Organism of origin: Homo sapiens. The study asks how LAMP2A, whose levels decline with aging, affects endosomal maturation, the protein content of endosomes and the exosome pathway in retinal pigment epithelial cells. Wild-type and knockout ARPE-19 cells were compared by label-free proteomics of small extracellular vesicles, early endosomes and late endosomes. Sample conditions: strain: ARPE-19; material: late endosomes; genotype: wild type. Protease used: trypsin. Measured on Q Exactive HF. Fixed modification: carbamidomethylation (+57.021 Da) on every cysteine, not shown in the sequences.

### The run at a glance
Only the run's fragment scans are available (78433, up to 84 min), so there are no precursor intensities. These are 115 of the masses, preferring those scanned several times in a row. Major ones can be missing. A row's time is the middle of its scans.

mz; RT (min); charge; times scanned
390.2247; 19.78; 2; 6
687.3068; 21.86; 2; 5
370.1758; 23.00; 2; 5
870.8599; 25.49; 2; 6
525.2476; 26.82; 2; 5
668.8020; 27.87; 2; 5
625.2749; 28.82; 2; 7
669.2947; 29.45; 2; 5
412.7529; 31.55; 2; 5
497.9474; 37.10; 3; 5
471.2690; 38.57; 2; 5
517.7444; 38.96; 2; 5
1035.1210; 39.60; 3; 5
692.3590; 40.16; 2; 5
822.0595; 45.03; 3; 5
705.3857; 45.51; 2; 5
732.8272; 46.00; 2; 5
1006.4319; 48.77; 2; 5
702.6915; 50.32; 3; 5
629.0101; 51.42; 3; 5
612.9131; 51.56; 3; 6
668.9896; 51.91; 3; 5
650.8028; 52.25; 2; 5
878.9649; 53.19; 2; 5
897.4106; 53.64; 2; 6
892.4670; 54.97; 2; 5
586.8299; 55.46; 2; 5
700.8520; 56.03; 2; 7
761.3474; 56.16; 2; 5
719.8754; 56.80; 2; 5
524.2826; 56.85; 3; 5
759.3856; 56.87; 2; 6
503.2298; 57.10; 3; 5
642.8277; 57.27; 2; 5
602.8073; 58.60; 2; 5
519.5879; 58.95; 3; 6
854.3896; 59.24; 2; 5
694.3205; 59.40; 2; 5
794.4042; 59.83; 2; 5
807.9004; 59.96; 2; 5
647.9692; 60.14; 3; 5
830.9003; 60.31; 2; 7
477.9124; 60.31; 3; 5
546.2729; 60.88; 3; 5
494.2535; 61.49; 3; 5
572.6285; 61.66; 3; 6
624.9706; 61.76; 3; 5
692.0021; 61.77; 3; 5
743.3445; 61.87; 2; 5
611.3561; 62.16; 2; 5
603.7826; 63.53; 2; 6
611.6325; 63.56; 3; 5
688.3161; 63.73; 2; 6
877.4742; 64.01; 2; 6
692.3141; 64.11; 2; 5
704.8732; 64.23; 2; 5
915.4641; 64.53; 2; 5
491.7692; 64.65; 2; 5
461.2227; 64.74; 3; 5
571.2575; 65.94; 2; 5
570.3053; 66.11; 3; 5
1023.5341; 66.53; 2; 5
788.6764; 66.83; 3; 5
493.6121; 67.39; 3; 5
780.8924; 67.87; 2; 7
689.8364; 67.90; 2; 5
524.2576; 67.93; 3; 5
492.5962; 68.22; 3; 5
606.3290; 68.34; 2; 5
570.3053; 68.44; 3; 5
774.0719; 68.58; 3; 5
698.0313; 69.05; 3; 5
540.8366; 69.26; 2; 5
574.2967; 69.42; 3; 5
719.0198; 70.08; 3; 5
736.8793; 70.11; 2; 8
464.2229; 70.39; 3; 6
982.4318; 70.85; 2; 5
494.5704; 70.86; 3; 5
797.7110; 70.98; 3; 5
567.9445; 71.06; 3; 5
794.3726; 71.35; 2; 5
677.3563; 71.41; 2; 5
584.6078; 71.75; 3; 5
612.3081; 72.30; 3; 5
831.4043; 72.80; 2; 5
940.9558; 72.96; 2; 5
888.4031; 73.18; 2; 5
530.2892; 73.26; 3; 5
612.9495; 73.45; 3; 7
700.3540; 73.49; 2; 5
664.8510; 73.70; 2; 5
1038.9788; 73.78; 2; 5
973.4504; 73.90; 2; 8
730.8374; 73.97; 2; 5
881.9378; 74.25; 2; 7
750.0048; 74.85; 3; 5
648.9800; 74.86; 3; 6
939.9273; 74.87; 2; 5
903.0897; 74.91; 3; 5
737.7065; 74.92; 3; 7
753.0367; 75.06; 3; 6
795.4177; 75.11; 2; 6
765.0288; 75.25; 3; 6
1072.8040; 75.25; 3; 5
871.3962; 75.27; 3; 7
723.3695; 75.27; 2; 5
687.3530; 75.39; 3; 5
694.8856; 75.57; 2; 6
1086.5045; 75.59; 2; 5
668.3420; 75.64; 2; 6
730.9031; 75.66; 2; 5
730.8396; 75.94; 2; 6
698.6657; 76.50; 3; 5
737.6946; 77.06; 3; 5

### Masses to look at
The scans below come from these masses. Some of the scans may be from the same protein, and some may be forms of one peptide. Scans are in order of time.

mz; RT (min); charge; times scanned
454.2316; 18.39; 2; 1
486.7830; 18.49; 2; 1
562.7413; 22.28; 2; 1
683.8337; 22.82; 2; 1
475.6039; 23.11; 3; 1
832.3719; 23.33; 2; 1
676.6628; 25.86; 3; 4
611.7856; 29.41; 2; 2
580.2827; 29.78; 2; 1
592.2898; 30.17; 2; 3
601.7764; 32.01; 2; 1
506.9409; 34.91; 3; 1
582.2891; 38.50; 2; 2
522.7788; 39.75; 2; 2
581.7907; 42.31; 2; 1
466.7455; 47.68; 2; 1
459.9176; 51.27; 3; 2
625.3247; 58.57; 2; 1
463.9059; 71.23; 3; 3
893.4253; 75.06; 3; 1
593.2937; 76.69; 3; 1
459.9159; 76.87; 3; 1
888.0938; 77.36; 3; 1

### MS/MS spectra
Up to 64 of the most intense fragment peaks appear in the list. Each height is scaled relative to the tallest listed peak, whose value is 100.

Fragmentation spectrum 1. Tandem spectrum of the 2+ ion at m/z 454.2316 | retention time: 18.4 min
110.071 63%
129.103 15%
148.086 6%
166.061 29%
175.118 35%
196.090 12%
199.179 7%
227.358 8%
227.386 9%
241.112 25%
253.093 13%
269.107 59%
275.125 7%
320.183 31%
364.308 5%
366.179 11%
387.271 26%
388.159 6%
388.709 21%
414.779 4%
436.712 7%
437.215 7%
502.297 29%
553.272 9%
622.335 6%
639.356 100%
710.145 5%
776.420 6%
Matched peaks:
y1 +R 175.118
y3 +IV 387.271
y4 +D 502.297
y5 +H 639.356
y5^2 320.183
y6 +H 776.420
y6^2 388.709
b2 +MH 269.107
y5-NH3 622.335
b3-H2O 388.159
a2 241.112
internal HD 253.093
internal HH 275.125
internal HDI 366.179
imm. H 110.071
Possible sequences:
1) MHHDIVR (99%)
Source protein: Neurogenic locus notch homolog protein 2 (NOTCH2, Q04721) (or a close relative)

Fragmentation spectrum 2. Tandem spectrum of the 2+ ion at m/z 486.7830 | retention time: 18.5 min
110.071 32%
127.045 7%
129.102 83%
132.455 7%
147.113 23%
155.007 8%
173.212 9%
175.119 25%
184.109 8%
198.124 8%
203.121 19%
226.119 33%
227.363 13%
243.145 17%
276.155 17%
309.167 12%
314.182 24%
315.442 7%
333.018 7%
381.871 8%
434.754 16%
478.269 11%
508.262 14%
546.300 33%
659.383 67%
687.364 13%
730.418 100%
Matched peaks:
y1 +R 175.119
y5 546.300
y6 +L 659.383
y7 +A 730.418
b2 +NK 243.145
b3 +A 314.182
b2-NH3 226.119
p-NH3^2 478.269
Possible sequences:
1) NKALANSVR (99%)
Source protein: Polypeptide N-acetylgalactosaminyltransferase 12 (GALNT12, Q8IXK2)

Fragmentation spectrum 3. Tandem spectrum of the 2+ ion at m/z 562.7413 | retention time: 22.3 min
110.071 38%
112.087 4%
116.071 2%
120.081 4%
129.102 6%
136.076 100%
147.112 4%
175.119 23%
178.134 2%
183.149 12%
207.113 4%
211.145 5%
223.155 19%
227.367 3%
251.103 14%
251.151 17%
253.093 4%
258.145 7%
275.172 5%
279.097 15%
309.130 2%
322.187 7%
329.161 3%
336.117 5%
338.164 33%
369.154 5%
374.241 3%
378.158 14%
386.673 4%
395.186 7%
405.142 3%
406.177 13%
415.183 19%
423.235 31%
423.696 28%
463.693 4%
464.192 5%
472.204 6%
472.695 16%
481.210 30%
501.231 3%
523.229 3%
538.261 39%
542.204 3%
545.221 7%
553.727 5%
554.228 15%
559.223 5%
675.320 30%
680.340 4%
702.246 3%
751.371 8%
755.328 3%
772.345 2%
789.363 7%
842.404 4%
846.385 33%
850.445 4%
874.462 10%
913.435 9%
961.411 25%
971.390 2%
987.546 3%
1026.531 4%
Matched peaks:
y1 +R 175.119
y2 +F 322.187
y3 +T 423.235
y4 +D 538.261
y5 +H 675.320
y5^2 338.164
y6 +N 789.363
y6^2 395.186
y7 +G 846.385
y7^2 423.696
y8 +D 961.411
y8^2 481.210
b2 +YD 279.097
b3 +G 336.117
b6 +NHD 702.246
y5-H2O^2 329.161
y6-NH3^2 386.673
y7-NH3^2 415.183
y8-H2O^2 472.204
y8-NH3^2 472.695
a2 251.103
p-NH3^2 554.228
internal HD 253.093
internal GNH 309.130
imm. H 110.071
imm. R-NH3 112.087
imm. F 120.081
imm. Y 136.076
Possible sequences:
1) YDGNHDTFR (99%)
Source protein: ER lumen protein-retaining receptor 2 (KDELR2, P33947) (or a close relative)

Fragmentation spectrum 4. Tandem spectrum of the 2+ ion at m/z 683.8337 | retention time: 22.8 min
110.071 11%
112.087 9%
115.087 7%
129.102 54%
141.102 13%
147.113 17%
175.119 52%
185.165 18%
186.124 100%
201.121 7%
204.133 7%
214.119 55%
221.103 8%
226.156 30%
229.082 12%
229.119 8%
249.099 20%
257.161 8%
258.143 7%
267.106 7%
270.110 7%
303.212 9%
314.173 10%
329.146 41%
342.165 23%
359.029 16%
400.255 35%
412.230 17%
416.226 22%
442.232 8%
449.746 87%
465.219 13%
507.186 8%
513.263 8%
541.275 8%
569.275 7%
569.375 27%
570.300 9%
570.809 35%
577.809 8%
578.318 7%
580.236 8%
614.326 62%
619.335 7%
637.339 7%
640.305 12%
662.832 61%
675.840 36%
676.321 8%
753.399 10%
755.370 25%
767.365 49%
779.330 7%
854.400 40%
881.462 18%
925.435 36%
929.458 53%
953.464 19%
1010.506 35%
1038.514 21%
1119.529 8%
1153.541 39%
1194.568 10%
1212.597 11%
Matched peaks:
y1 +K 147.113
y3 +HQ 412.230
y4 +E 541.275
y6 +PE 767.365
y7 +S 854.400
y8 +A 925.435
y9 +L 1038.514
y10 +D 1153.541
b2 +NV 214.119
b3 +D 329.146
b4 +L 442.232
b5 +A 513.263
y1-H2O 129.102
y2-H2O 257.161
y2-NH3 258.143
a2 186.124
imm. H 110.071
Possible sequences:
1) NVDLASPEEHQK (99%)
Source protein: Protein PALS1 (PALS1, Q8N3R9)

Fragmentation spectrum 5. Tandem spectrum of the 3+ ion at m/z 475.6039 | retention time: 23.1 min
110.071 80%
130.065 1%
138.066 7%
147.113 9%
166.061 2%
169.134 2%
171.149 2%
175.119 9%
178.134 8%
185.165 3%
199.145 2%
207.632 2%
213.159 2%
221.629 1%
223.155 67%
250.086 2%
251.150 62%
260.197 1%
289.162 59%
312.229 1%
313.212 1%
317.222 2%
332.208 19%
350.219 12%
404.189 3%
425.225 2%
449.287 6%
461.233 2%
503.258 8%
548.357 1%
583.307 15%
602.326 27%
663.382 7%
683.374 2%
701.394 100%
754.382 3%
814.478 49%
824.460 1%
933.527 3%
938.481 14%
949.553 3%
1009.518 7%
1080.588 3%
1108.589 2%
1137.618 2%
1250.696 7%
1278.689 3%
Matched peaks:
y1 +K 147.113
y2 +L 260.197
y3 +G 317.222
b2 +RR 313.212
b3^2 +E 221.629
b8 938.481
b9 +A 1009.518
b10 +V 1108.589
b11^2 +G 583.307
b12 +L 1278.689
y12-H2O 1250.696
b3-NH3 425.225
b8-NH3^2 461.233
a10 1080.588
Possible sequences:
1) RREPVGQDAVGLK (90%)
Source protein: Neurogenic locus notch homolog protein 2 (NOTCH2, Q04721)
Likely also present: HLVVVDNR [z=2] - y1 175.119, b2 251.150, y2 289.162, b3 350.219, y3 404.189, b4 449.287, y4 503.258, b5 548.357, y5 602.326, b6 663.382, y6 701.394, y7 814.478

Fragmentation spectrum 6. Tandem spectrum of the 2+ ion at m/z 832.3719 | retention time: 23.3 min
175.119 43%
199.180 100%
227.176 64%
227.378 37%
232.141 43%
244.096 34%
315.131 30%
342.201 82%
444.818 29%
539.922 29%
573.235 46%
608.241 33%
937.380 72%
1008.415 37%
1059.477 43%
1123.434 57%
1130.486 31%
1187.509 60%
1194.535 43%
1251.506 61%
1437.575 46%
Matched peaks:
y1 +R 175.119
y2 +G 232.141
y8 937.380
y9 +A 1008.415
y10 +D 1123.434
y12 +GA 1251.506
y14 +DA 1437.575
b2 +LL 227.176
b3 +D 342.201
a2 199.180
internal AQD 315.131
Possible sequences:
1) LLDAGADANAQDNM[Dioxidation]GR (70%)
Source protein: Neurogenic locus notch homolog protein 2 (NOTCH2, Q04721), if the peptide is right

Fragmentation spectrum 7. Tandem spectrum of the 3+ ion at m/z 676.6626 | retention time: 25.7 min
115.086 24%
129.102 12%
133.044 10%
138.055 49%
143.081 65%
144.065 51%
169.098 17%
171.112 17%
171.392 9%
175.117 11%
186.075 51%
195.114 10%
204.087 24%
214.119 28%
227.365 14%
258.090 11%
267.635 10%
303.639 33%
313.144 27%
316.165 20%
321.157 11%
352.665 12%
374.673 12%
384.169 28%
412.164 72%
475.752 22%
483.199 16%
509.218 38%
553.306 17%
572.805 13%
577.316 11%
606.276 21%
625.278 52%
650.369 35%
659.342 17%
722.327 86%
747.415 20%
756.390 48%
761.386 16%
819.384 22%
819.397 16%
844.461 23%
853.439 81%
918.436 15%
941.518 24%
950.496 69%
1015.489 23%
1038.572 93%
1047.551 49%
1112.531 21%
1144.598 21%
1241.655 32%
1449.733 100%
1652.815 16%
Matched peaks: none
Possible sequences: no peptide assigned

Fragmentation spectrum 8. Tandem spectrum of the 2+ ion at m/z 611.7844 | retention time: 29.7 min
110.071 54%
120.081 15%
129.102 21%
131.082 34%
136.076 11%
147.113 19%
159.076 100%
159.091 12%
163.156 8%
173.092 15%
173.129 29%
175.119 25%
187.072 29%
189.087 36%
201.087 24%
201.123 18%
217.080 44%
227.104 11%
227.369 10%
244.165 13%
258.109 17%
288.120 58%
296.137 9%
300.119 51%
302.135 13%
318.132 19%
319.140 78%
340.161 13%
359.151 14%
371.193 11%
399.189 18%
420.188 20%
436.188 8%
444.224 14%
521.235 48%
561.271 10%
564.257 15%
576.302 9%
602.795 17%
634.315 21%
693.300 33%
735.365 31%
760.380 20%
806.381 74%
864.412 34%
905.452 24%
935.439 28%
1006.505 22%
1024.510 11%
Matched peaks:
y2 +HY 319.140
y3 +T 420.188
y4 +T 521.235
y5 +I 634.315
y6 +T 735.365
y7 +E 864.412
y8 +A 935.439
b2 +TG 159.076
b3 +E 288.120
b4 +A 359.151
a2 131.082
internal EA-CO 173.092
internal GE 187.072
internal EA 201.087
internal GEA 258.109
internal AET 302.135
internal TTH 340.161
imm. H 110.071
imm. Y 136.076
Possible sequences:
1) TGEAETITTHY (99%)
Source protein: ER lumen protein-retaining receptor 2 (KDELR2, P33947) (or a close relative)

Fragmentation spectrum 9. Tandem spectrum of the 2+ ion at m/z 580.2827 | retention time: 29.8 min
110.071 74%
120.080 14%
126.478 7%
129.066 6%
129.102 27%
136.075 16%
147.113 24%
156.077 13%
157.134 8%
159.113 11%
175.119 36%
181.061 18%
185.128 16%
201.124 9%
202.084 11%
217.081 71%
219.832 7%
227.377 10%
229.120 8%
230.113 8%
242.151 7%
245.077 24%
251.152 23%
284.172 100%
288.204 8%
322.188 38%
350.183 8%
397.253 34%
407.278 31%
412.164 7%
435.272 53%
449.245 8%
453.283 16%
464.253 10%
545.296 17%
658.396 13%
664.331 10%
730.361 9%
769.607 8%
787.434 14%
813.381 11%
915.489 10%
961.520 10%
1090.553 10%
Matched peaks:
y1 +R 175.119
y2 +I 288.204
y5 +LQE 658.396
y6 +E 787.434
y7 +Q 915.489
b2 +DE 245.077
y7-H2O^2 449.245
a2 217.081
Possible sequences:
1) DEQELQEIR (99%)
Source protein: Dual serine/threonine and tyrosine protein kinase (DSTYK, Q6XUX3)

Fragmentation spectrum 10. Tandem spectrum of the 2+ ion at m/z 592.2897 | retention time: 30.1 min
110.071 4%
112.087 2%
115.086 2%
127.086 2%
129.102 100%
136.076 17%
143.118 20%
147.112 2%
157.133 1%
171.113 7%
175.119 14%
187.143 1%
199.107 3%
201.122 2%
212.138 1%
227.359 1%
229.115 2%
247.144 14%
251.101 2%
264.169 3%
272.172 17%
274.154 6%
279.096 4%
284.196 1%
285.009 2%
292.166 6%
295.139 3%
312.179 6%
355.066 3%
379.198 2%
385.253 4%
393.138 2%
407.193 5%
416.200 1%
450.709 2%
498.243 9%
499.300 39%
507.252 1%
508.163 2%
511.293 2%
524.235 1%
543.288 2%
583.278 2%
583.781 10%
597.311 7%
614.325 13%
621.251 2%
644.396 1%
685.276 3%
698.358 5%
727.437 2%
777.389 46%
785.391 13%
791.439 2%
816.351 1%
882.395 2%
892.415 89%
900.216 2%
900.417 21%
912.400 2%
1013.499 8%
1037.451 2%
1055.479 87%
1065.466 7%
Matched peaks:
y1 +R 175.119
y2 +P 272.172
y3 +L 385.253
y4 +N 499.300
y5 +D 614.325
y6 +Y 777.389
y7 +D 892.415
y8 +Y 1055.479
b2 +KY 292.166
b3 +D 407.193
b2-H2O 274.154
a2 264.169
a3 379.198
p-NH3^2 583.781
internal YD-CO 251.101
internal YD 279.096
internal YDN 393.138
imm. R-NH3 112.087
imm. Y 136.076
Possible sequences:
1) KYDYDNLPR (99%)
Source protein: Polypeptide N-acetylgalactosaminyltransferase 12 (GALNT12, Q8IXK2)
Likely also present: GIIDSTVGEHR [z=2] - b2 171.113, b3 284.196, y2 312.179, y4 498.243, y5 597.311, y6 698.358, y7 785.391, y8 900.417, y9 1013.499

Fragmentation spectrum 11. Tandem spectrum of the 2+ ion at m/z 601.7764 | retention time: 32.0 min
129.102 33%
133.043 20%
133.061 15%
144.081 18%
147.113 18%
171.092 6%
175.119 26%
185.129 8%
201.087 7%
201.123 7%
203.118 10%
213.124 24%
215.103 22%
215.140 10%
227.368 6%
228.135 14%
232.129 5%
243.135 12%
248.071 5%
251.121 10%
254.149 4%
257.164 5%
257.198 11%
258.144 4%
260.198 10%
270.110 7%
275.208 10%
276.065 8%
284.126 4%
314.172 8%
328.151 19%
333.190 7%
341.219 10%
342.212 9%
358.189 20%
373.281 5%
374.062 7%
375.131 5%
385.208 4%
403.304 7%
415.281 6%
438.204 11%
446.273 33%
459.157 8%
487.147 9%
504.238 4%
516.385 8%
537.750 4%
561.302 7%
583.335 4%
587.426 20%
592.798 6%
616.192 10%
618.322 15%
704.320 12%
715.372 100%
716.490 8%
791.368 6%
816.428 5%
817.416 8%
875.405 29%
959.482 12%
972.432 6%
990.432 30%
Matched peaks:
y1 +R 175.119
y3 +GT 333.190
y4 +L 446.273
y5 +D 561.302
y6 +G 618.322
y7 +P 715.372
y7^2 358.189
y8 +C 875.405
y8^2 438.204
y9 +D 990.432
b2 +[Acetyl]-AV 213.124
b3 +D 328.151
y9-H2O 972.432
a2 185.129
internal VD 215.103
internal DC-CO 248.071
internal PGD 270.110
internal DC 276.065
internal VDC 375.131
imm. C(cam) 133.043
Possible sequences:
1) [Acetyl]-AVDCPGDLGTR (99%)
Source protein: Protein PALS1 (PALS1, Q8N3R9)

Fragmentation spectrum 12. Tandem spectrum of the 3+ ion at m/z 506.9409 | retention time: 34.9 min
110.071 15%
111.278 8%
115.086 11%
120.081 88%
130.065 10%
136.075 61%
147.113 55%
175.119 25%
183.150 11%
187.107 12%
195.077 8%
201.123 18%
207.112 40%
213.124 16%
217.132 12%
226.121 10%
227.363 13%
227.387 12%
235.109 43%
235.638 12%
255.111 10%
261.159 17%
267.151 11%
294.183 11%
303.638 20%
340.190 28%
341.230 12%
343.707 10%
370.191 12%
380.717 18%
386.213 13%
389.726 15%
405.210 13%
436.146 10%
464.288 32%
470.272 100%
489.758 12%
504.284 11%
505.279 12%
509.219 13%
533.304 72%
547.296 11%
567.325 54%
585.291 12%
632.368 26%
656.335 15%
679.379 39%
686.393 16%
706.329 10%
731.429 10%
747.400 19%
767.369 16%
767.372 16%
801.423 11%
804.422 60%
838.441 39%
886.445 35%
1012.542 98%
Matched peaks:
y1 +K 147.113
y4 +TER 533.304
y5 +V 632.368
y6 +D 747.400
y7 +G 804.422
b3 +ARL 341.230
b4 +E 470.272
b4^2 235.638
b5 +P 567.325
b7^2 +FG 386.213
b8 +D 886.445
imm. F 120.081
Possible sequences:
1) ARLEPFGDVTERK via the M+1 peak (99%)
Source protein: Polypeptide N-acetylgalactosaminyltransferase 12 (GALNT12, Q8IXK2)

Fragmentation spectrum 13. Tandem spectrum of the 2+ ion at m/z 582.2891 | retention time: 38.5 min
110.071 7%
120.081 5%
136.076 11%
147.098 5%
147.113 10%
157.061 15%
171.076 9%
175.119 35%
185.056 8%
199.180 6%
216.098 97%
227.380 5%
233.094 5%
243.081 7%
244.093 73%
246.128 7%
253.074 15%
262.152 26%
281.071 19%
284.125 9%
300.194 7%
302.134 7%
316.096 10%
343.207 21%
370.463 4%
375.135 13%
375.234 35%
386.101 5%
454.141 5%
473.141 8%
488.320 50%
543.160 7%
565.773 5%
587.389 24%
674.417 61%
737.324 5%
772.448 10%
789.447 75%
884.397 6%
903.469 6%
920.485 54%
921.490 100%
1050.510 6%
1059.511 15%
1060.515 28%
Matched peaks:
y1 +R 175.119
y2 +S 262.152
y3 +I 375.234
y4 +I 488.320
y5 +V 587.389
y6 +S 674.417
y7 +D 789.447
y8 +M 920.485
b2 +NE 244.093
b3 +M 375.135
y8-NH3 903.469
b4-NH3 473.141
a2 216.098
internal DSV-H2O 284.125
internal SVI 300.194
internal DSV 302.134
Possible sequences:
1) NEMDSVIISR (99%)
Source protein: Protein PALS1 (PALS1, Q8N3R9)

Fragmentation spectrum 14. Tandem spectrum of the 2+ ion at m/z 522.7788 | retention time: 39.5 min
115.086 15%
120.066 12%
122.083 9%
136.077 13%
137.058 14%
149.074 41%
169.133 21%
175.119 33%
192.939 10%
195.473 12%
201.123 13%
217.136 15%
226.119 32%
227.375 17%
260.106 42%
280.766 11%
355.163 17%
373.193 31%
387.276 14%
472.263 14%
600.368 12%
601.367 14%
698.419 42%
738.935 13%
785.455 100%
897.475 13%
Matched peaks:
y1 +R 175.119
y3 +VI 387.276
y5 +VD 601.367
y6 +P 698.419
y7 +S 785.455
b2 +MQ 260.106
Possible sequences:
1) MQSPVDVIR (99%)
Source protein: Polypeptide N-acetylgalactosaminyltransferase 12 (GALNT12, Q8IXK2)

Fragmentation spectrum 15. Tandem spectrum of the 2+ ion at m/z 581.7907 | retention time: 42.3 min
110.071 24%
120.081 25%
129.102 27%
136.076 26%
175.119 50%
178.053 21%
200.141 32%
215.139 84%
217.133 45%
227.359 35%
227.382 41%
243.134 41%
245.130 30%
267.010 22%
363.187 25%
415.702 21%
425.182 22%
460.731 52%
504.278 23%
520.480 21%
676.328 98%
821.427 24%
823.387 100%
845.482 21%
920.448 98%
Matched peaks:
y1 +R 175.119
y4 +VTE 504.278
y6 +GD 676.328
y7 +F 823.387
y8 +P 920.448
y8^2 460.731
b2 +LE 243.134
a2 215.139
internal PF-CO 217.133
internal PF 245.130
imm. F 120.081
Possible sequences:
1) LEPFGDVTER (99%)
Source protein: Polypeptide N-acetylgalactosaminyltransferase 12 (GALNT12, Q8IXK2)

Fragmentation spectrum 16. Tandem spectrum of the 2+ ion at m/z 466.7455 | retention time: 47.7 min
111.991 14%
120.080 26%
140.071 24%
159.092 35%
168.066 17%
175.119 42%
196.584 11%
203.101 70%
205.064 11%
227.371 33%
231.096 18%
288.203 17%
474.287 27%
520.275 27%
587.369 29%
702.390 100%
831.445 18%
Matched peaks:
y1 +R 175.119
y2 +L 288.203
y3 +W 474.287
y4 +L 587.369
y5 +D 702.390
y6 +E 831.445
b2 +TE 231.096
a2 203.101
imm. W 159.092
Possible sequences:
1) TEDLWLR (99%)
Source protein: Dual serine/threonine and tyrosine protein kinase (DSTYK, Q6XUX3)

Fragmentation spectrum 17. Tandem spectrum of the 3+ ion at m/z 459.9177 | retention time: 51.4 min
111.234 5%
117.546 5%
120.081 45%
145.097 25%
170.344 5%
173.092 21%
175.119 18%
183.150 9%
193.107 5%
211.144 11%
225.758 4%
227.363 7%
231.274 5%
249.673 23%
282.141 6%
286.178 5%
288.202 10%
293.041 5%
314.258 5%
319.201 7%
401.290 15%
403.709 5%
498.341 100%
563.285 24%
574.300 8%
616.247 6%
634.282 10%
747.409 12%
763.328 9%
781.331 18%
Matched peaks:
y1 +R 175.119
y2 +L 288.202
y3 +L 401.290
y4 +P 498.341
y4^2 249.673
b3^2 +KES 173.092
b7 781.331
b7-H2O 763.328
internal PL-CO 183.150
internal PL 211.144
imm. F 120.081
Possible sequences:
1) KESSDSFVPLLR (99%)
Source protein: Polypeptide N-acetylgalactosaminyltransferase 12 (GALNT12, Q8IXK2)

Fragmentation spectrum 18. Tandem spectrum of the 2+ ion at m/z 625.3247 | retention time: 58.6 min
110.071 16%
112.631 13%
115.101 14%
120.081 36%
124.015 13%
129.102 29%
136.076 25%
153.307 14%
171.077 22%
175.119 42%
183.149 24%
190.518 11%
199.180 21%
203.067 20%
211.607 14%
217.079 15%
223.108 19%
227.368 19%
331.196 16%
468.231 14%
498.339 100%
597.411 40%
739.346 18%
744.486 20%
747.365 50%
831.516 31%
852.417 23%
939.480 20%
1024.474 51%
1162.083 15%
Matched peaks:
y1 +R 175.119
y4 +PLL 498.339
y5 +V 597.411
y6 +F 744.486
y7 +S 831.516
b2 +ES 217.079
imm. F 120.081
Possible sequences:
1) ESSDSFVPLLR (99%)
Source protein: Polypeptide N-acetylgalactosaminyltransferase 12 (GALNT12, Q8IXK2)

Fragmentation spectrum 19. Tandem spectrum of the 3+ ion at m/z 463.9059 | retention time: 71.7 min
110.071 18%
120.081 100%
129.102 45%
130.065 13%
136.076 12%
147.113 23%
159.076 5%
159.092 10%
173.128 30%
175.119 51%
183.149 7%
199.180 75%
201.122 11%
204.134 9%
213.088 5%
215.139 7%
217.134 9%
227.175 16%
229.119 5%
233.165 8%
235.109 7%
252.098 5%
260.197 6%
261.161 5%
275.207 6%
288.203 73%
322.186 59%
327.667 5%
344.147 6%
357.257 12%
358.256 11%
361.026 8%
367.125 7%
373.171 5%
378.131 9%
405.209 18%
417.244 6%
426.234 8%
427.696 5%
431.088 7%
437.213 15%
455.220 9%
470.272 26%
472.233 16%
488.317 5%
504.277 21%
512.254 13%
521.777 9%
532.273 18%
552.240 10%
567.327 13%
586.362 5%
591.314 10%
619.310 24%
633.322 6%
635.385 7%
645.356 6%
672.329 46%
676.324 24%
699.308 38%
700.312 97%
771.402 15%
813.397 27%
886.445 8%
Against scan 15, this peptide measures about 227.13 Da heavier. The peaks in common include scan 15's y1, y4 and y6. Shifted by that mass: scan 15's b2 to 470.272 (b4 here).
Matched peaks:
y1 +R 175.119
y3 +TE 405.209
y4 +V 504.277
y5 +D 619.310
y6 +G 676.324
b4 470.272
b5 +P 567.327
b7 +FG 771.402
b8 +D 886.445
internal GDVT 373.171
imm. F 120.081
Possible sequences:
1) ARLEPFGDVTER (90%)
Source protein: Polypeptide N-acetylgalactosaminyltransferase 12 (GALNT12, Q8IXK2)

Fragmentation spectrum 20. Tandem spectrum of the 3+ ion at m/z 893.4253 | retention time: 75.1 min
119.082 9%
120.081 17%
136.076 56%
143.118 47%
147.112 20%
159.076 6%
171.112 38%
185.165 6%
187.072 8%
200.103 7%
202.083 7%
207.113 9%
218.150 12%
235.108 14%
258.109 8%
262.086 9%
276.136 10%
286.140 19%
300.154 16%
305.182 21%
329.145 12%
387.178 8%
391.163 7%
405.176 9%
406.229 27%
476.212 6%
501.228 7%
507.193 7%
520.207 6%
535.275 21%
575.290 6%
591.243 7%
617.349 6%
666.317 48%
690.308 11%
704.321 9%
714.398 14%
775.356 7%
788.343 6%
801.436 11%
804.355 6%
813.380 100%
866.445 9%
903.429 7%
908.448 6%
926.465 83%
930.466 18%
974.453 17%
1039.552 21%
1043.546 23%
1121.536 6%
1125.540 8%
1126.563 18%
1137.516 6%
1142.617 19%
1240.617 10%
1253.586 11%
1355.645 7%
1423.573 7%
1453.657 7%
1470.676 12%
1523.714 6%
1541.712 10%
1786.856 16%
Matched peaks:
y1 +K 147.112
y5 617.349
y6 +P 714.398
y7 +S 801.436
y8 +E 930.466
y9 +L 1043.546
y10 +V 1142.617
y16 1786.856
b2 +TG 159.076
b5 +IDN 501.228
b13 1423.573
internal GID 286.140
internal PM[Oxidation]FD 507.193
imm. F 120.081
imm. Y 136.076
Possible sequences:
1) TGIDNPM[Oxidation]FDTEEGIVLESPHYAVK (90%)
Source protein: Protein PALS1 (PALS1, Q8N3R9)
Likely also present: AVEFQEAQAYADDNSLLFMETSAK [z=3] - b2 171.112, y2 218.150, b3 300.154, y3 305.182, y4 406.229, b6 704.321, b7 775.356, y7 813.380, y8 926.465, b9 974.453, y9 1039.552, b10 1137.516, y11 1240.617, y12 1355.645, y13 1470.676, y14 1541.712

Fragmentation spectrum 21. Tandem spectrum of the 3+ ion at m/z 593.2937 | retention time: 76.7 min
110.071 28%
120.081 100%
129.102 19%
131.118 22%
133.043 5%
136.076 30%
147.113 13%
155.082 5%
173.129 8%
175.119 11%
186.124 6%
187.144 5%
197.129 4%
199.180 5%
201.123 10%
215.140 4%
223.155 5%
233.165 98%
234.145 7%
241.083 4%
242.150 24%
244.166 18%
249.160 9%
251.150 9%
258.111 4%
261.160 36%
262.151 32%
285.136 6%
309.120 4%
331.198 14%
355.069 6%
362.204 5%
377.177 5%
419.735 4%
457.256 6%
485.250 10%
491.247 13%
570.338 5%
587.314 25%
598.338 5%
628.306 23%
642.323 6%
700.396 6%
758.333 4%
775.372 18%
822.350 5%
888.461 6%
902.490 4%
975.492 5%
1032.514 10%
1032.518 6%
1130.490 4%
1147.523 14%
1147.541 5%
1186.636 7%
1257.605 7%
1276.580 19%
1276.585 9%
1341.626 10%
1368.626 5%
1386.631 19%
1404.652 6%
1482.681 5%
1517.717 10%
Matched peaks:
y1 +K 147.113
y2 +S 234.145
y3 +Q 362.204
y4 +E 491.247
y5 +H 628.306
y6 +F 775.372
y7 +L 888.461
y8 +S 975.492
y9 +G 1032.514
y10 +D 1147.541
y11 +E 1276.580
y12 +Q 1404.652
y13 +L 1517.717
b2 +FI 261.160
y1-H2O 129.102
y12-H2O 1386.631
a2 233.165
internal SL-CO 173.129
internal SL 201.123
internal LQ 242.150
internal QE 258.111
internal FH 285.136
internal SLFH 485.250
imm. H 110.071
imm. F 120.081
Possible sequences:
1) FILQEDGSLFHEQSK (99%)
Source protein: Polypeptide N-acetylgalactosaminyltransferase 12 (GALNT12, Q8IXK2)

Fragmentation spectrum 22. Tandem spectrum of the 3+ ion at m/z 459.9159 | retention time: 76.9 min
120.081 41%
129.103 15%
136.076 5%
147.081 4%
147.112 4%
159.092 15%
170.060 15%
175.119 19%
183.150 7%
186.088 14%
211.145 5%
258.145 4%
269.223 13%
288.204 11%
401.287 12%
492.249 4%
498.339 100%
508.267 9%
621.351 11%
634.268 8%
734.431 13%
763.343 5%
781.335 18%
The same precursor as scan 17, but 26 min later. Shared peaks include scan 17's b7, y1, y2, y3 and y4.
Matched peaks:
y1 +R 175.119
y2 +L 288.204
y3 +L 401.287
y4 +P 498.339
b2 +KE 258.145
b6 634.268
b7 +F 781.335
internal PL-CO 183.150
internal PL 211.145
imm. F 120.081
Possible sequences:
1) KESSDSFVPLLR (99%)
Source protein: Polypeptide N-acetylgalactosaminyltransferase 12 (GALNT12, Q8IXK2)

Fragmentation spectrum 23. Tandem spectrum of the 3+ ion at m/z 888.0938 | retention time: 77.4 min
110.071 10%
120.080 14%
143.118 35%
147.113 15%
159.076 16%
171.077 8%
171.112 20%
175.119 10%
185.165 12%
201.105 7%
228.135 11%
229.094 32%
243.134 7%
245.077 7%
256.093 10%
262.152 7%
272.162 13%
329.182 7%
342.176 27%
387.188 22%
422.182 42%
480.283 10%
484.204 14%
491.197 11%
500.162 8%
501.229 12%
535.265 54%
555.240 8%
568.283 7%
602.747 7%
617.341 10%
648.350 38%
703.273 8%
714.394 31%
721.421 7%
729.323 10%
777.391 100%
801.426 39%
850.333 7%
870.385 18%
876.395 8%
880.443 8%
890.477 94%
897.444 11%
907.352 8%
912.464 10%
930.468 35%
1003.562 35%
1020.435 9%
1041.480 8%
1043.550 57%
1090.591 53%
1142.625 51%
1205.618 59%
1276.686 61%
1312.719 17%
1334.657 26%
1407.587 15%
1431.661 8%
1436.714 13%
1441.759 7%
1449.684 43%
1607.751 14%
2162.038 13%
Relative to scan 20, this peptide measures about 15.99 Da lighter. The peaks in common include scan 20's b5, y1, y5, y6, y7, y8, y9 and y10. Moved by the same mass: scan 20's b13 to 1407.587.
Matched peaks:
y1 +K 147.113
y4 +YAV 480.283
y5 +H 617.341
y6 +P 714.394
y7 +S 801.426
y8 +E 930.468
y9 +L 1043.550
y10 +V 1142.625
y12 +GI 1312.719
y13 +E 1441.759
y19 2162.038
b2 +TG 159.076
b3 +I 272.162
b4 +D 387.188
b5 +N 501.229
b7 +PM 729.323
b8 +F 876.395
b13 1407.587
y8-H2O 912.464
y12-NH3^2 648.350
y14-NH3^2 777.391
b5-NH3 484.204
internal GI-CO 143.118
internal GI 171.112
internal LE 243.134
internal PMFD 491.197
imm. H 110.071
imm. F 120.080
Possible sequences:
1) TGIDNPMFDTEEGIVLESPHYAVK (99%)
Source protein: Protein PALS1 (PALS1, Q8N3R9)

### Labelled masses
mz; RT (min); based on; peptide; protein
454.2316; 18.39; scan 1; MHHDIVR; NOTCH2 (or a close relative)
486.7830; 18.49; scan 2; NKALANSVR; GALNT12
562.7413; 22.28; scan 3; YDGNHDTFR; KDELR2 (or a close relative)
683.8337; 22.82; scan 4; NVDLASPEEHQK; PALS1
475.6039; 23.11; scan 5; RREPVGQDAVGLK; NOTCH2
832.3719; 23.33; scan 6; LLDAGADANAQDNM[Dioxidation]GR (uncertain); NOTCH2, if the peptide is right
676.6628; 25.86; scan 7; unknown; -
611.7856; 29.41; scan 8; TGEAETITTHY; KDELR2 (or a close relative)
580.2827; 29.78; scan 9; DEQELQEIR; DSTYK
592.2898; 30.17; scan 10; KYDYDNLPR; GALNT12
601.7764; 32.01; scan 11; [Acetyl]-AVDCPGDLGTR; PALS1
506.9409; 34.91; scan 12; ARLEPFGDVTERK via the M+1 peak; GALNT12
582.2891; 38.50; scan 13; NEMDSVIISR; PALS1
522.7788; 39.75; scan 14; MQSPVDVIR; GALNT12
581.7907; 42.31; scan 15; LEPFGDVTER; GALNT12
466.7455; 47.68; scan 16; TEDLWLR; DSTYK
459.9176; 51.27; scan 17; KESSDSFVPLLR; GALNT12
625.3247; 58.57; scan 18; ESSDSFVPLLR; GALNT12
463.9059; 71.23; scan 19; ARLEPFGDVTER; GALNT12
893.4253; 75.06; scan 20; TGIDNPM[Oxidation]FDTEEGIVLESPHYAVK; PALS1
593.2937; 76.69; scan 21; FILQEDGSLFHEQSK; GALNT12
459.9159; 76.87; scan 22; KESSDSFVPLLR; GALNT12
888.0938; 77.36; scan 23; TGIDNPMFDTEEGIVLESPHYAVK; PALS1

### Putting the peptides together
- Scans 1 and 5: 2 peptides of Neurogenic locus notch homolog protein 2 (NOTCH2, Q04721). These scans cover residues 1726-1738 and 2054-2060 of its 2471 residues. 1 of the peptides could also come from a close relative. Scan 6 may belong here too.
- Scans 2, 10, 12, 14, 15, 17, 18, 19, 21 and 22: 9 peptides of Polypeptide N-acetylgalactosaminyltransferase 12 (GALNT12, Q8IXK2). These scans cover residues 129-137, 298-306, 374-382, 402-414, 531-545 and 553-564 of its 581 residues.
- Scans 3 and 8: 2 peptides of ER lumen protein-retaining receptor 2 (KDELR2, P33947). These scans cover residues 86-94 and 141-151 of its 212 residues. Each could also come from a close relative.
- Scans 4, 11, 13, 20 and 23: 4 peptides of Protein PALS1 (PALS1, Q8N3R9). These scans cover residues 20-31, 36-46, 97-120 and 273-282 of its 675 residues.
- Scans 9 and 16: 2 peptides of Dual serine/threonine and tyrosine protein kinase (DSTYK, Q6XUX3). These scans cover residues 261-269 and 618-624 of its 929 residues.